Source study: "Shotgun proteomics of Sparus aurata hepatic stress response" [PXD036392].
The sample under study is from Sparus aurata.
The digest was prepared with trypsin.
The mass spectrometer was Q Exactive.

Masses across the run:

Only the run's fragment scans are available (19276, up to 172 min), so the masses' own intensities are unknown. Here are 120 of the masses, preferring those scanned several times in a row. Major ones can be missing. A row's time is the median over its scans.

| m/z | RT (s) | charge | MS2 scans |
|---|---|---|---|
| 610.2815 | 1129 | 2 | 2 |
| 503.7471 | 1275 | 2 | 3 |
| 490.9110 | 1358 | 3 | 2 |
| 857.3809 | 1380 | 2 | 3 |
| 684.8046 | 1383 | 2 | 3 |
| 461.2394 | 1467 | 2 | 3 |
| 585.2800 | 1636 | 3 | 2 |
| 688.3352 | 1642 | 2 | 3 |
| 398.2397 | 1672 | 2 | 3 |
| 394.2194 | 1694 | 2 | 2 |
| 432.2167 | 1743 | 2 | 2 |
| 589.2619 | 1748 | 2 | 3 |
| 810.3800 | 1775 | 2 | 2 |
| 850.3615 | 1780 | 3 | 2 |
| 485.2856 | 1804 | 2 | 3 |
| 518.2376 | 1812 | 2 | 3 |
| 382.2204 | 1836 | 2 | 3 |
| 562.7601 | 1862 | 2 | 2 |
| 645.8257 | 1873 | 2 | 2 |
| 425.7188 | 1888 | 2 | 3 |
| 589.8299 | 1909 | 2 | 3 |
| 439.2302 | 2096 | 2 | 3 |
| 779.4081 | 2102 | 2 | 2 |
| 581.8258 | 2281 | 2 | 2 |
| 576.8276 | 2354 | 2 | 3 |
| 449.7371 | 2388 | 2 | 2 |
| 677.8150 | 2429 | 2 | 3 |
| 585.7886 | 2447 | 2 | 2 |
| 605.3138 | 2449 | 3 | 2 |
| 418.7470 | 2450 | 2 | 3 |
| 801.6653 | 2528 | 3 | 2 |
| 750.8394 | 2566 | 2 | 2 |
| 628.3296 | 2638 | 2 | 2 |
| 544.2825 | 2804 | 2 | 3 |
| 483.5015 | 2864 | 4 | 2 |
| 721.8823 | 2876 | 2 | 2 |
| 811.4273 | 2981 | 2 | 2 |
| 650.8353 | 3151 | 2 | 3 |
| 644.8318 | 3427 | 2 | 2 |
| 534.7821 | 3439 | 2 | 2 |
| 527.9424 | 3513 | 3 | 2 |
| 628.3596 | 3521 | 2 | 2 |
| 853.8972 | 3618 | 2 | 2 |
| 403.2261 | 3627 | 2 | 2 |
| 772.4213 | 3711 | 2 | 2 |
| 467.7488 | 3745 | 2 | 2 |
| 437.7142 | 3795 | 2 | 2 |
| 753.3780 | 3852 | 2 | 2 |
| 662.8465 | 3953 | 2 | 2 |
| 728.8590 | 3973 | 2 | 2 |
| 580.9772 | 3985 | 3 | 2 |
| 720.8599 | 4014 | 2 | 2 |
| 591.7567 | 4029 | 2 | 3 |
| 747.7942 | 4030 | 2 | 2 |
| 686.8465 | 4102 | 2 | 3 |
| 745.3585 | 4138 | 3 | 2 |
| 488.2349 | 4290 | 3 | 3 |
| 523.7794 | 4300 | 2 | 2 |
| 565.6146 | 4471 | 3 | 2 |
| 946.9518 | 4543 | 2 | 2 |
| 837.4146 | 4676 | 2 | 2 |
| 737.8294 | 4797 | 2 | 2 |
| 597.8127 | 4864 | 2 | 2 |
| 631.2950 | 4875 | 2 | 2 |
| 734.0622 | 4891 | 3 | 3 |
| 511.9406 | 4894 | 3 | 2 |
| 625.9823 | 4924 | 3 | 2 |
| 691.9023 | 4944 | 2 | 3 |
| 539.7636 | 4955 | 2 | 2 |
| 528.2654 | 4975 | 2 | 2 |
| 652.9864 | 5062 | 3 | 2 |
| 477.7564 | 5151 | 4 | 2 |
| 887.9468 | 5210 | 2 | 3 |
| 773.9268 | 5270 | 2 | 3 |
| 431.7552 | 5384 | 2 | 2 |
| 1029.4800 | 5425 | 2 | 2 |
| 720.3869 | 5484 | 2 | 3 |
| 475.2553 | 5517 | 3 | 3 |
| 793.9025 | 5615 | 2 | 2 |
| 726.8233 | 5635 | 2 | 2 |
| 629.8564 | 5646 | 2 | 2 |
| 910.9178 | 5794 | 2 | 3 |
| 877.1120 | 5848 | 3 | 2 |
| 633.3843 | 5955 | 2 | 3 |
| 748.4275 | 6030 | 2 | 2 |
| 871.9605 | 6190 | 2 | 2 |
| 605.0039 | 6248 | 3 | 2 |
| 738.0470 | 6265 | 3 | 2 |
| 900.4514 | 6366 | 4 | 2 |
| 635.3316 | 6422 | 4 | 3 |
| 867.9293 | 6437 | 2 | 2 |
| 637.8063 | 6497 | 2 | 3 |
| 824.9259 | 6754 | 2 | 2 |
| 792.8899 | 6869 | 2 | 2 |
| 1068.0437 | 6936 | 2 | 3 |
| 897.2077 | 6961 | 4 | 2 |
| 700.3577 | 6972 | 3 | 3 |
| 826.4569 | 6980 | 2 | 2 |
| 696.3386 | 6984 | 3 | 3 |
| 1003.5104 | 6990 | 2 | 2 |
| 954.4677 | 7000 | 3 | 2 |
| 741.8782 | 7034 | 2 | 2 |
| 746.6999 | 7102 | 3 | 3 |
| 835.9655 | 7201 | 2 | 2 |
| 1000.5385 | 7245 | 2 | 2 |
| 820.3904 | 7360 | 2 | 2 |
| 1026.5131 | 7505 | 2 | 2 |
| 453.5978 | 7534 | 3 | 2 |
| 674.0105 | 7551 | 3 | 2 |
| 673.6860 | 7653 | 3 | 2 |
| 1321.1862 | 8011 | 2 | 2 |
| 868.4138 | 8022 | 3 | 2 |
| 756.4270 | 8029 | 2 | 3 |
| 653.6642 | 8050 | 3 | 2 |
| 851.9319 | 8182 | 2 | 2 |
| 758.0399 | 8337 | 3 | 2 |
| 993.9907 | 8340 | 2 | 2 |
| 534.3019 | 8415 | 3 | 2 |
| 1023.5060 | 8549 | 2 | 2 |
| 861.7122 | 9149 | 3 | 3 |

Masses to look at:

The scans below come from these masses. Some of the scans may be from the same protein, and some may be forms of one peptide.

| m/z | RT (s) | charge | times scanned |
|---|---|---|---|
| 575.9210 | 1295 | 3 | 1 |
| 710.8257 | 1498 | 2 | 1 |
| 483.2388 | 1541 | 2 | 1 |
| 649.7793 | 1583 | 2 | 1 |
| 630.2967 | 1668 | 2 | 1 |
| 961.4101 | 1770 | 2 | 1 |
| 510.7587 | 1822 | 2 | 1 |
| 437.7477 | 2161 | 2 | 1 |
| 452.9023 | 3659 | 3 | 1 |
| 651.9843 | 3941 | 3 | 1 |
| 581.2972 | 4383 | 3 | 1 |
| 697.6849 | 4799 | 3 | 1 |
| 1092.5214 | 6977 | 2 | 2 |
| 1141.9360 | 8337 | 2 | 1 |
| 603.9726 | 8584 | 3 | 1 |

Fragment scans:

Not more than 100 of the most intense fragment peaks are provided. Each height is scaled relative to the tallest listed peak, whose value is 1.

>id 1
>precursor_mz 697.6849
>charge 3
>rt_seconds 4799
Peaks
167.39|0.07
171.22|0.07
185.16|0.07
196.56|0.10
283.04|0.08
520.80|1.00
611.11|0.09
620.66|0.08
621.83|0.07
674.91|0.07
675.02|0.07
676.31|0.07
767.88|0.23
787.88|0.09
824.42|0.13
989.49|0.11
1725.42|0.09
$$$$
Fragment ions: y8++ = 520.80, y10++ = 621.83, y12++ = 767.88, y13++ = 824.42, y16++ = 989.49
Peptide call: LNTDIYESDPELEQIRR
Conf.: 90%
Source protein: Acireductone dioxygenase (ADI1, A0A671VV66)

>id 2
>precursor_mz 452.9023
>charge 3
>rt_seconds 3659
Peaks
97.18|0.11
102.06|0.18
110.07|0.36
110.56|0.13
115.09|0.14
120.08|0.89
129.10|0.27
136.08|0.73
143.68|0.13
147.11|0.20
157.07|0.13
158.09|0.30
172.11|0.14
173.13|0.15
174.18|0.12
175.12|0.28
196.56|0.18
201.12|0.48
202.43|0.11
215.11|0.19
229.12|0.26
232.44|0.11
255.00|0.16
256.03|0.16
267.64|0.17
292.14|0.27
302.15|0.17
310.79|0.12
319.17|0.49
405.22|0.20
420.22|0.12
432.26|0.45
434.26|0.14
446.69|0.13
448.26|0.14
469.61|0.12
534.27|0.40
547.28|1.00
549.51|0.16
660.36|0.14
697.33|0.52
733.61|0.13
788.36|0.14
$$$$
Fragment ions: imm E = 102.06, imm H = 110.07, imm Y = 136.08, y1-NH3+ = 158.09, internal IS-CO = 173.13, y1+ = 175.12, internal IS = 201.12, y2-NH3+ = 215.11, internal ID = 229.12, b5++ = 267.64, b3+ = 292.14, y3-NH3+ = 302.15, y3+ = 319.17, b4+ = 405.22, y4+ = 432.26, b5+ = 534.27, y5+ = 547.28, y6+ = 660.36, b6+ = 697.33
Peptide call: PGHLEYIDISGR
Conf.: 99%
Source protein: Glutaredoxin (thioltransferase) (GLRX, A0A671U4I7)

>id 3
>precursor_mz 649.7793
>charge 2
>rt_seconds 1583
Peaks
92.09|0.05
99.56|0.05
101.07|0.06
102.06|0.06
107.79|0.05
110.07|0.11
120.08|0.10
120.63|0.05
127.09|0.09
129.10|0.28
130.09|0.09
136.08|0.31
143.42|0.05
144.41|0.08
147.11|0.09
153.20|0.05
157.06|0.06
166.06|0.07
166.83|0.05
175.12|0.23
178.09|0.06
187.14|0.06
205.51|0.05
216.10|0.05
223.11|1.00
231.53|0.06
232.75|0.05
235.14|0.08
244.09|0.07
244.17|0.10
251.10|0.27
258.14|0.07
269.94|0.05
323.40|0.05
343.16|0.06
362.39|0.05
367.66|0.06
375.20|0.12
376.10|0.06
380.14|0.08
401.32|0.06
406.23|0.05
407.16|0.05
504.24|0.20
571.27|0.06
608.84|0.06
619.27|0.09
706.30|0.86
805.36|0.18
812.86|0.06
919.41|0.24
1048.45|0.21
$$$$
Fragment ions: imm E = 102.06, imm Y = 136.08, y1+ = 175.12, internal EN-CO = 216.10, a2+ = 223.11, internal EN = 244.09, b2+ = 251.10, internal ENV = 343.16, y3+ = 375.20, b3+ = 380.14, internal YEN = 407.16, y4+ = 504.24, y5+ = 619.27, y6+ = 706.30, y7+ = 805.36, y8+ = 919.41, y9+ = 1048.45
Peptide call: SYENVSDEAER
Conf.: 99%
Source protein: Golgin B1 (golgb1, A0A671VXN4)

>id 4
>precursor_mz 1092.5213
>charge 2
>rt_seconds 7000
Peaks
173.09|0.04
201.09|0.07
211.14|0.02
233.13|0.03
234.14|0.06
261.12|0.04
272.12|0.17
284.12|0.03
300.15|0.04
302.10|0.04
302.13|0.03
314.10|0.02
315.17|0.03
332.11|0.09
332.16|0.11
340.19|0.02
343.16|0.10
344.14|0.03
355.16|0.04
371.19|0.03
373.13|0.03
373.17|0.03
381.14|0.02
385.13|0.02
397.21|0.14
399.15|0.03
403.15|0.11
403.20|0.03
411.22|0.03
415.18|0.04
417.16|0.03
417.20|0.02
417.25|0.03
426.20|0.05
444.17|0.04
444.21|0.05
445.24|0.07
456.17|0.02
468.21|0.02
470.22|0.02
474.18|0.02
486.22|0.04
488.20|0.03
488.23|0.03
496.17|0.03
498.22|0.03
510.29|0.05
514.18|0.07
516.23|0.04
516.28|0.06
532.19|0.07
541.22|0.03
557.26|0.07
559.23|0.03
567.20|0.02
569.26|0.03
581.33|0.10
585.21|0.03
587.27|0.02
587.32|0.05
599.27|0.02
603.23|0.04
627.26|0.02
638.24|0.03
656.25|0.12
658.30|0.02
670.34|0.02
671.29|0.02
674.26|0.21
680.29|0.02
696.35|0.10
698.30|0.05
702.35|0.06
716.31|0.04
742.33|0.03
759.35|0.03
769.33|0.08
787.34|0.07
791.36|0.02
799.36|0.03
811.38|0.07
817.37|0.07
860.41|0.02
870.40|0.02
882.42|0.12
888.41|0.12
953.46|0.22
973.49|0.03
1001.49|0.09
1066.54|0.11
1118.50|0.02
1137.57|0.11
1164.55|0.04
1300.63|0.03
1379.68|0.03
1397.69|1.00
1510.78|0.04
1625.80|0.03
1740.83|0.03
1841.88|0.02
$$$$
Fragment ions: internal AT = 173.09, internal AE = 201.09, internal IP = 211.14, internal PY-CO = 233.13, y2+ = 234.14, internal PY = 261.12, b3+ = 272.12, internal EAT-H2O = 284.12, internal DAI = 300.15, internal ADD = 302.10, internal EAT = 302.13, internal TDD-H2O = 314.10, a4+ = 315.17, internal TDD = 332.11, internal PYA = 332.16, b4+ = 343.16, internal DDI = 344.14, internal IAAD = 371.19, internal AADD = 373.13, internal AEAT = 373.17, y3+ = 397.21, internal ATDD = 403.15, internal DDAI = 415.18, internal EATD = 417.16, b5-H2O+ = 426.20, b5+ = 444.21, internal IPYA = 445.24, y4+ = 510.29, internal PYAIA = 516.28, b6-H2O+ = 541.22, b6+ = 559.23, y5+ = 581.33, internal PYAIAA = 587.32, b7-H2O+ = 656.25, b7+ = 674.26, y6+ = 696.35, a8+ = 759.35, b8-H2O+ = 769.33, b8+ = 787.34, y7+ = 811.38, y8+ = 882.42, y9+ = 953.46, y10+ = 1066.54, b11+ = 1118.50, y11+ = 1137.57, y12+ = 1300.63, y13-H2O+ = 1379.68, y13+ = 1397.69, y14+ = 1510.78, y15+ = 1625.80, y16+ = 1740.83, y17+ = 1841.88
Peptide call: AAEATDDIPYAIAADDAIYSK
Conf.: 99%
Source protein: Protein disulfide-isomerase (P4HB, A0A671TLY7)

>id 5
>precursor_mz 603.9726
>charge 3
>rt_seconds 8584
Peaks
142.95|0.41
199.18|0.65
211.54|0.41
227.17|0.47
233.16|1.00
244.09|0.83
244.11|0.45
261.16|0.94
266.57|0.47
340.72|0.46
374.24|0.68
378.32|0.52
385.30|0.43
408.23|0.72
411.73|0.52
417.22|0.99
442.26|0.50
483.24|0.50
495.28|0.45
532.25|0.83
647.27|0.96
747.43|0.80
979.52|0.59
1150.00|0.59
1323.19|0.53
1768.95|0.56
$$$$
Fragment ions: a2+ = 199.18, b2+ = 227.17, b3+ = 374.24, internal FIF = 408.23, y3+ = 417.22, y4+ = 532.25, y5+ = 647.27
Peptide call: ILFIFIDSDVDDNQR
Conf.: 90%
Source protein: Protein disulfide-isomerase (P4HB, A0A671TLY7)

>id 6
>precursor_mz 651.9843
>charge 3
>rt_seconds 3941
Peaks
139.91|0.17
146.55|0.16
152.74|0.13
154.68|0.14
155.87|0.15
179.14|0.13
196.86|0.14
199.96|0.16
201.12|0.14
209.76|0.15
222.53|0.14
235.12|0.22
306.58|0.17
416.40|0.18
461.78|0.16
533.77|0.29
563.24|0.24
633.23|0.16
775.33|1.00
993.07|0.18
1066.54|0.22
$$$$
Fragment ions: b9++ = 533.77, y4+ = 563.24, y6+ = 775.33, b9+ = 1066.54
Peptide call: LKPHLM[Oxidation]SQDIPDDWDK
Conf.: 60%
Close rivals: something else, probability 40%
Source protein: Protein disulfide-isomerase (P4HB, A0A671TLY7), if the peptide is right

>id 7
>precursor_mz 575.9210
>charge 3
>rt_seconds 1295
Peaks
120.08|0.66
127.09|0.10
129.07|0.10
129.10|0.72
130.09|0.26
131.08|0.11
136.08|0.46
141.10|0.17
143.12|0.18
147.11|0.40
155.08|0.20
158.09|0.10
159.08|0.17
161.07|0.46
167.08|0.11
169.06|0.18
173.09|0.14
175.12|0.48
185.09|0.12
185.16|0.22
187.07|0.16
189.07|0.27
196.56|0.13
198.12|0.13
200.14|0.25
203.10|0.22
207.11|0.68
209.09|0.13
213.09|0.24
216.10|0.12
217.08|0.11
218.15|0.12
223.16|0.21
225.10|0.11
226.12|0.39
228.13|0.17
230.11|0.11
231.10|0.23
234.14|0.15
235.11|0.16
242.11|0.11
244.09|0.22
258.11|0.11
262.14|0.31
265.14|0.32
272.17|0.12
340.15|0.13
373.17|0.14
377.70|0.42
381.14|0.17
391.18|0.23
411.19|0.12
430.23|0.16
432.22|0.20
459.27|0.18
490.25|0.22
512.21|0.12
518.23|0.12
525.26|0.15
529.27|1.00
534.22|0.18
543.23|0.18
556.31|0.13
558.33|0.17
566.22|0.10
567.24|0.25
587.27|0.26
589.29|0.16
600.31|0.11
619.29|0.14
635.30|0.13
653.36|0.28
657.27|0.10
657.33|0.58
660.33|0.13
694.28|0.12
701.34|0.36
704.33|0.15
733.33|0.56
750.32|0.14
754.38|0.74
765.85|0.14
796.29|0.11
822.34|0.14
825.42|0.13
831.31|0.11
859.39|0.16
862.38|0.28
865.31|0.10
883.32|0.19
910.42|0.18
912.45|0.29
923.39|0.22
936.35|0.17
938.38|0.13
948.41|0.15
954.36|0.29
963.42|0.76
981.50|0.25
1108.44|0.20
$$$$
Fragment ions: y1-NH3+ = 158.09, a2+ = 159.08, b2-H2O+ = 169.06, y1+ = 175.12, b2+ = 187.07, internal APG = 226.12, y4++ = 265.14, y7++ = 377.70, y3+ = 432.22, y10++ = 525.26, y4+ = 529.27, y5+ = 600.31, y6+ = 657.33, y7+ = 754.38, b7-H2O+ = 796.29, y8+ = 825.42, b8-H2O+ = 883.32, y9+ = 912.45, b9-H2O+ = 954.36, b11-H2O+ = 1108.44
Peptide call: EGTEEMHSAPGAPQER
Conf.: 99%
Source protein: Golgin B1 (golgb1, A0A671VXN4)

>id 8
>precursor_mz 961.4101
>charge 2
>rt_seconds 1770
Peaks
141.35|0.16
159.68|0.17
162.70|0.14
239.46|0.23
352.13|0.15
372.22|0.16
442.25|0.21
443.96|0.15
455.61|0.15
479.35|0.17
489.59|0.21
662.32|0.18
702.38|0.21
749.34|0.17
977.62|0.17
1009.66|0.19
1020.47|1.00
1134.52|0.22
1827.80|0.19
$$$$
Fragment ions: y6+ = 662.32, y7+ = 749.34, y10+ = 1020.47, y11+ = 1134.52
Peptide call: YSDFSSTNPSSSQSQGSR
Conf.: 60%
Close rivals: something else, probability 40%
Source protein: CD97 antigen-like (LOC115590043, A0A671WI14), if the peptide is right

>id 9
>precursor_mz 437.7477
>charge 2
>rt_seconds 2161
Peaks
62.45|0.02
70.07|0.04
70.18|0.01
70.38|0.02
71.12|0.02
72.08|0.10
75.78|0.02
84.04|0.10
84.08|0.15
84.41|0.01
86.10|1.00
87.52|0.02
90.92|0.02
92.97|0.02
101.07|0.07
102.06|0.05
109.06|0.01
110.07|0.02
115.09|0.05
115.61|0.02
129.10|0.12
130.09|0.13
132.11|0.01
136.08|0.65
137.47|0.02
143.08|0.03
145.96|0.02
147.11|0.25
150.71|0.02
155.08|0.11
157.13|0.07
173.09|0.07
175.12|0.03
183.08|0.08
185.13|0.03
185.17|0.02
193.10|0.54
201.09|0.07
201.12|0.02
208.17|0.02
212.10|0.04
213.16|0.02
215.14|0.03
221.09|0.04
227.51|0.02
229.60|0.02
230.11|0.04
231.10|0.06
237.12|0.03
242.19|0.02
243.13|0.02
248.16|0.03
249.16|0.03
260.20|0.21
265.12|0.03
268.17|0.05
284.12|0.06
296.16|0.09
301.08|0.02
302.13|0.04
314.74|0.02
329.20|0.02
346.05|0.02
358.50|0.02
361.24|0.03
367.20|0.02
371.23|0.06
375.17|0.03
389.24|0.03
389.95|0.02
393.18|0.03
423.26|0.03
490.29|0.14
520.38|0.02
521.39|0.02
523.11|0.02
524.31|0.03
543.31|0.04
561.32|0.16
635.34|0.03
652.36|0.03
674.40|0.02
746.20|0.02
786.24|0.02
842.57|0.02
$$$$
Fragment ions: imm E-H2O = 84.04, imm K-NH3 = 84.08, imm L/I = 86.10, a1+ = 102.06, y1-H2O+ = 129.10, y1-NH3+ = 130.09, y1+ = 147.11, internal AL-CO = 157.13, a2+ = 173.09, b2-H2O+ = 183.08, internal AL = 185.13, b2+ = 201.09, internal EL-CO = 215.14, internal TE = 231.10, y2-H2O+ = 242.19, internal EL = 243.13, y2+ = 260.20, internal ATE-H2O = 284.12, b3-H2O+ = 296.16, internal ATE = 302.13, b4-H2O+ = 367.20, y3-H2O+ = 371.23, y3+ = 389.24, y4+ = 490.29, y5-H2O+ = 543.31, y5+ = 561.32, y6+ = 674.40
Peptide call: EALATELK
Conf.: 99%
Source protein: Glutathione S-transferase rho (LOC115578778, A0A671U4W1)

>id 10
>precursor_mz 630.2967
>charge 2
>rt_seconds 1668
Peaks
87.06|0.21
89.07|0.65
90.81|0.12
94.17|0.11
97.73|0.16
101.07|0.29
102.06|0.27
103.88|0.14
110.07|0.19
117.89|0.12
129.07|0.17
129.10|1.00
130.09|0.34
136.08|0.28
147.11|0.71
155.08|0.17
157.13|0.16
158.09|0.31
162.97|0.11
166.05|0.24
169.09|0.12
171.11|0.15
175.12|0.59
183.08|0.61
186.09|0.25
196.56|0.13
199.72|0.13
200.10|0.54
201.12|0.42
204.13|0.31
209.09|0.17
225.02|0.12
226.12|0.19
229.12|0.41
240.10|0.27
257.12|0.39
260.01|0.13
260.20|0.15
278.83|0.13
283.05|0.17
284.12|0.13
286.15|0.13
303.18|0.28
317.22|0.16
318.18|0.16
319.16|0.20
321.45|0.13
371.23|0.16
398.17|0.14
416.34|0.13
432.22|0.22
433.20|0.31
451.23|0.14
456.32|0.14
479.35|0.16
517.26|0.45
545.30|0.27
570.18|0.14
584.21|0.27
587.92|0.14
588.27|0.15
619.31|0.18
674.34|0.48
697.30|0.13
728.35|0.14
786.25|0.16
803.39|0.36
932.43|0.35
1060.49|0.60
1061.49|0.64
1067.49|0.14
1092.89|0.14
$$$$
Fragment ions: imm Q = 101.07, imm E = 102.06, y1-NH3+ = 158.09, y1+ = 175.12, b2-NH3+ = 183.08, b2+ = 200.10, b3-NH3+ = 240.10, b3+ = 257.12, y2-NH3+ = 286.15, y2+ = 303.18, y3+ = 432.22, y4+ = 545.30, y5+ = 674.34, y6+ = 803.39, y7+ = 932.43, y9+ = 1060.49, y9+ isotope = 1061.49
Peptide call: AQGAEEELEQR
Conf.: 99%
Source protein: Golgin B1 (golgb1, A0A671VXN4)

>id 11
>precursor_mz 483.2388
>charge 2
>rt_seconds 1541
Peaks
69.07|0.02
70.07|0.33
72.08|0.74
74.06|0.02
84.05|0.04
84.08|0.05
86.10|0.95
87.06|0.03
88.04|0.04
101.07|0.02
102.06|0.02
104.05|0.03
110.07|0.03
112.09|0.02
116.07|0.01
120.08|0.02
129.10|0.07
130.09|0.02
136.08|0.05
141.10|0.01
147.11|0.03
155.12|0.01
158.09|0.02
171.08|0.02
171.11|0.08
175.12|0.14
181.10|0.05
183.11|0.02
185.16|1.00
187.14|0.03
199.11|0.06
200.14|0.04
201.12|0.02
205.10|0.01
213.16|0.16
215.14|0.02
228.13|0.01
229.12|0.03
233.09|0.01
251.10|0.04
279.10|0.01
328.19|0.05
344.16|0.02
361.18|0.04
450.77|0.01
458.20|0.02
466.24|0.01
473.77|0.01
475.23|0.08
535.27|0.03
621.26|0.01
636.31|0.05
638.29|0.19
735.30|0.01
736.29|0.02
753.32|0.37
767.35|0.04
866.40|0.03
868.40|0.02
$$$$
Fragment ions: imm V = 72.08, imm E-H2O = 84.05, imm L/I = 86.10, imm N = 87.06, imm D = 88.04, imm E = 102.06, imm R-NH3 = 112.09, imm Y = 136.08, y1-NH3+ = 158.09, y1+ = 175.12, a2+ = 185.16, internal ID-CO = 201.12, b2+ = 213.16, internal ID = 229.12, internal DY-CO = 251.10, internal DY = 279.10, b3+ = 328.19, y3-NH3+ = 344.16, y3+ = 361.18, y4-NH3+ = 458.20, y4+ = 475.23, y5-NH3+ = 621.26, y5+ = 638.29, y6-H2O+ = 735.30, y6-NH3+ = 736.29, y6+ = 753.32, y7+ = 866.40
Peptide call: VIDYNGER
Conf.: 99%
Source protein: Protein disulfide-isomerase (P4HB, A0A671TLY7)

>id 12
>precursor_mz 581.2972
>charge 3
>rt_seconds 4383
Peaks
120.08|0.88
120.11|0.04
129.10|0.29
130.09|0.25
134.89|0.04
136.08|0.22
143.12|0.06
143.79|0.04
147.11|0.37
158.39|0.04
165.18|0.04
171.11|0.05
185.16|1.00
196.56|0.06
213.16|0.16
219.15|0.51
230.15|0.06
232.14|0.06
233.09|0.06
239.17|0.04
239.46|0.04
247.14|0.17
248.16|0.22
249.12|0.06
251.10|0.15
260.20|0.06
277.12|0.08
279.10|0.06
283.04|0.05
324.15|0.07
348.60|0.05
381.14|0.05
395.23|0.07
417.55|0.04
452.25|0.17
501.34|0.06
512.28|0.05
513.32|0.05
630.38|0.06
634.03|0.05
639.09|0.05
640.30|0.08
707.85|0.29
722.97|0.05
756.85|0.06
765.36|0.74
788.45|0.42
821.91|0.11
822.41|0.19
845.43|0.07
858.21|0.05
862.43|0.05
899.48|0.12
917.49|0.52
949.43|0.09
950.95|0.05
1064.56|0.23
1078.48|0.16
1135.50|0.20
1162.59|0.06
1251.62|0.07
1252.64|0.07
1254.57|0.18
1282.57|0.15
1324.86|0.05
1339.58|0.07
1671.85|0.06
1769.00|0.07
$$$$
Fragment ions: imm F = 120.08, y1-H2O+ = 129.10, y1-NH3+ = 130.09, imm Y = 136.08, y1+ = 147.11, a2+ = 185.16, b2+ = 213.16, y2-H2O+ = 230.15, y2+ = 248.16, internal FT = 249.12, internal DY-CO = 251.10, internal DY = 279.10, y3+ = 395.23, y4+ = 452.25, y12++ = 707.85, y13-NH3++ = 756.85, y13++ = 765.36, y14++ = 821.91, y14++ isotope = 822.41, y11+ = 1251.62
Peptide call: VIDYNGERTLEGFTK
Conf.: 99%
Source protein: Protein disulfide-isomerase (P4HB, A0A671TLY7)

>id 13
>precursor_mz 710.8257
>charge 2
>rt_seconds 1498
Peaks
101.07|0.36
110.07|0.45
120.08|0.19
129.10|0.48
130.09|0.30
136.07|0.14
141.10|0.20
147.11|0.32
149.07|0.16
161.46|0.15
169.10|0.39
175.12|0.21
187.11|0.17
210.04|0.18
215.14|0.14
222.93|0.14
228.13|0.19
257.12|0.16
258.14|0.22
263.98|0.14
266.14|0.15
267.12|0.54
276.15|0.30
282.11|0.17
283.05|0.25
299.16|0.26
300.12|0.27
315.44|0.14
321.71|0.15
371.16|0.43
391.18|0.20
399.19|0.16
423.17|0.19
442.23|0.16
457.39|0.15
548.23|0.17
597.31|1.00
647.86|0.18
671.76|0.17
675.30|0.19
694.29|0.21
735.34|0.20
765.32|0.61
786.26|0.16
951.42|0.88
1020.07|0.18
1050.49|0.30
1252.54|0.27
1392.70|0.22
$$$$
Fragment ions: y1-H2O+ = 129.10, y1-NH3+ = 130.09, a2+ = 141.10, y1+ = 147.11, b2+ = 169.10, a3+ = 228.13, y2-H2O+ = 258.14, y2+ = 276.15, internal PSD-H2O = 282.11, internal PSD = 300.12, b4+ = 371.16, y3+ = 391.18, internal PSDV = 399.19, y13++ = 675.30, y6+ = 694.29, y7+ = 765.32, y9+ = 951.42, y10+ = 1050.49, y12+ = 1252.54
Peptide call: APSDVSVASSEDEK
Conf.: 99%
Source protein: non-specific serine/threonine protein kinase (SLK, A0A671VRZ0)

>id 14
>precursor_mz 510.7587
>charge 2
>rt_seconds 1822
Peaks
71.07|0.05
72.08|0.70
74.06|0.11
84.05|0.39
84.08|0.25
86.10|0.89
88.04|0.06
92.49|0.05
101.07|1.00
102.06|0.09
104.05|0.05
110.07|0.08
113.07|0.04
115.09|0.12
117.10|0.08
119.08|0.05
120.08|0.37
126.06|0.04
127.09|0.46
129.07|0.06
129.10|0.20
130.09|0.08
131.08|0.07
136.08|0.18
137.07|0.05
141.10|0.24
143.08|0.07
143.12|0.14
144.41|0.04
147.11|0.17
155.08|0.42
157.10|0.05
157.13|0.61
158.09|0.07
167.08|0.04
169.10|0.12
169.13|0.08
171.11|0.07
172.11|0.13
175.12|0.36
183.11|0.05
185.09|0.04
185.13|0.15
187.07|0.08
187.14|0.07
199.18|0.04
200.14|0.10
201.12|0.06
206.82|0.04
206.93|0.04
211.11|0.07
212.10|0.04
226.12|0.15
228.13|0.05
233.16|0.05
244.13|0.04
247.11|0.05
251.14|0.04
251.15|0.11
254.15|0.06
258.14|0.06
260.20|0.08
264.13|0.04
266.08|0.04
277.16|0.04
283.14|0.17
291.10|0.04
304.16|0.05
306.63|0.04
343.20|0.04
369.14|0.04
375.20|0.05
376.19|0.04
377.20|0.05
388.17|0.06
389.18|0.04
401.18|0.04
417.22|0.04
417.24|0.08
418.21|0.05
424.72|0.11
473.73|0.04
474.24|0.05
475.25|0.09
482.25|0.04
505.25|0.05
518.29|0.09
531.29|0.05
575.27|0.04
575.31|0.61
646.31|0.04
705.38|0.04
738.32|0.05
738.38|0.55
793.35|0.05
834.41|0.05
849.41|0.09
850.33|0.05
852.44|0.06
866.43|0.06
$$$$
Fragment ions: imm T = 74.06, imm E-H2O = 84.05, imm L/I = 86.10, imm Q = 101.07, imm E = 102.06, a2+ = 127.09, imm Y = 136.08, b2-H2O+ = 137.07, b2+ = 155.08, y1-NH3+ = 158.09, y1+ = 175.12, y4-NH3++ = 251.14, b3+ = 283.14, y2+ = 304.16, internal PQY = 389.18, y3+ = 417.24, y7-H2O++ = 424.72, y8-NH3++ = 473.73, y8-NH3++ isotope = 474.24, y8++ = 482.25, y4+ = 518.29, y5+ = 575.31, y6+ = 738.38, y7-NH3+ = 849.41, y7+ = 866.43
Peptide call: GPQYGTLER
Conf.: 99%
Source protein: Protein kinase C and casein kinase substrate in neurons 2 (PACSIN2, A0A671VY08)

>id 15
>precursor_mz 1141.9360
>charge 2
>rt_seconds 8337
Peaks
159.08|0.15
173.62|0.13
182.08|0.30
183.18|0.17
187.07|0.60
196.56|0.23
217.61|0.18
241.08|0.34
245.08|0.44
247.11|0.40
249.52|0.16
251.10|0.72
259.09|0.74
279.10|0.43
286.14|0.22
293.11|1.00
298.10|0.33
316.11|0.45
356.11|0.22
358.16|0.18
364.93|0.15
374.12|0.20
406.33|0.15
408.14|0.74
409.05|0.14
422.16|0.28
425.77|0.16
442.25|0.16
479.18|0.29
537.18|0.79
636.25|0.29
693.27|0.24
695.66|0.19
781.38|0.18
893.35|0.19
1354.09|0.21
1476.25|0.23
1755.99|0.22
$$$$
Fragment ions: internal EG-CO = 159.08, y1+ = 182.08, internal EG = 187.07, internal EE-H2O = 241.08, internal ED = 245.08, a2+ = 251.10, internal EE = 259.09, b2+ = 279.10, internal EVG = 286.14, y2-H2O+ = 293.11, internal EEG-H2O = 298.10, internal EEG = 316.11, internal EED-H2O = 356.11, internal EEV = 358.16, internal EED = 374.12, b3+ = 408.14, y3-H2O+ = 422.16, y4-H2O+ = 479.18, b4+ = 537.18, b5+ = 636.25, b6+ = 693.27
Peptide call: DYEEVGIDSFEEDEEGEEY
Conf.: 90%
Source protein: Tubulin alpha chain (TUBA4A, A0A671YEZ2)

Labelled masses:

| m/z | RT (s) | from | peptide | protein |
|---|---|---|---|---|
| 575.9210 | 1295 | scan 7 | EGTEEMHSAPGAPQER | golgb1 |
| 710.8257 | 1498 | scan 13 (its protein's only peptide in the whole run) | APSDVSVASSEDEK | SLK (rests on one peptide) |
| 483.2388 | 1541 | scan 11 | VIDYNGER | P4HB |
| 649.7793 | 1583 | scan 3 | SYENVSDEAER | golgb1 |
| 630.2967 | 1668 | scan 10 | AQGAEEELEQR | golgb1 |
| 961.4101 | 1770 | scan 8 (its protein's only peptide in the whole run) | YSDFSSTNPSSSQSQGSR (uncertain) | CD97 antigen-like (A0A671WI14), if the peptide is right (rests on one peptide) |
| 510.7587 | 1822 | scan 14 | GPQYGTLER | PACSIN2 |
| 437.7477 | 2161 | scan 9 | EALATELK | Glutathione S-transferase rho (A0A671U4W1) |
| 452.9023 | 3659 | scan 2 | PGHLEYIDISGR | GLRX |
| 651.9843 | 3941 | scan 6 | LKPHLM[Oxidation]SQDIPDDWDK (uncertain) | P4HB, if the peptide is right |
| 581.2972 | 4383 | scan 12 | VIDYNGERTLEGFTK | P4HB |
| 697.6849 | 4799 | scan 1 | LNTDIYESDPELEQIRR | ADI1 |
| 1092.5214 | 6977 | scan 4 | AAEATDDIPYAIAADDAIYSK | P4HB |
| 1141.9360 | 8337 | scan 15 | DYEEVGIDSFEEDEEGEEY | TUBA4A |
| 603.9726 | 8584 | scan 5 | ILFIFIDSDVDDNQR | P4HB |

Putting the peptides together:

- Scans 3, 7 and 10: 3 peptides of Golgin B1 (golgb1, A0A671VXN4). These scans cover residues 1599-1609, 2398-2408 and 2860-2875 of its 2993 residues.
- Scans 4, 5, 11 and 12: 4 peptides of Protein disulfide-isomerase (P4HB, A0A671TLY7). These scans cover residues 173-193, 284-298 and 452-466 of its 513 residues. Scan 6 may belong here too.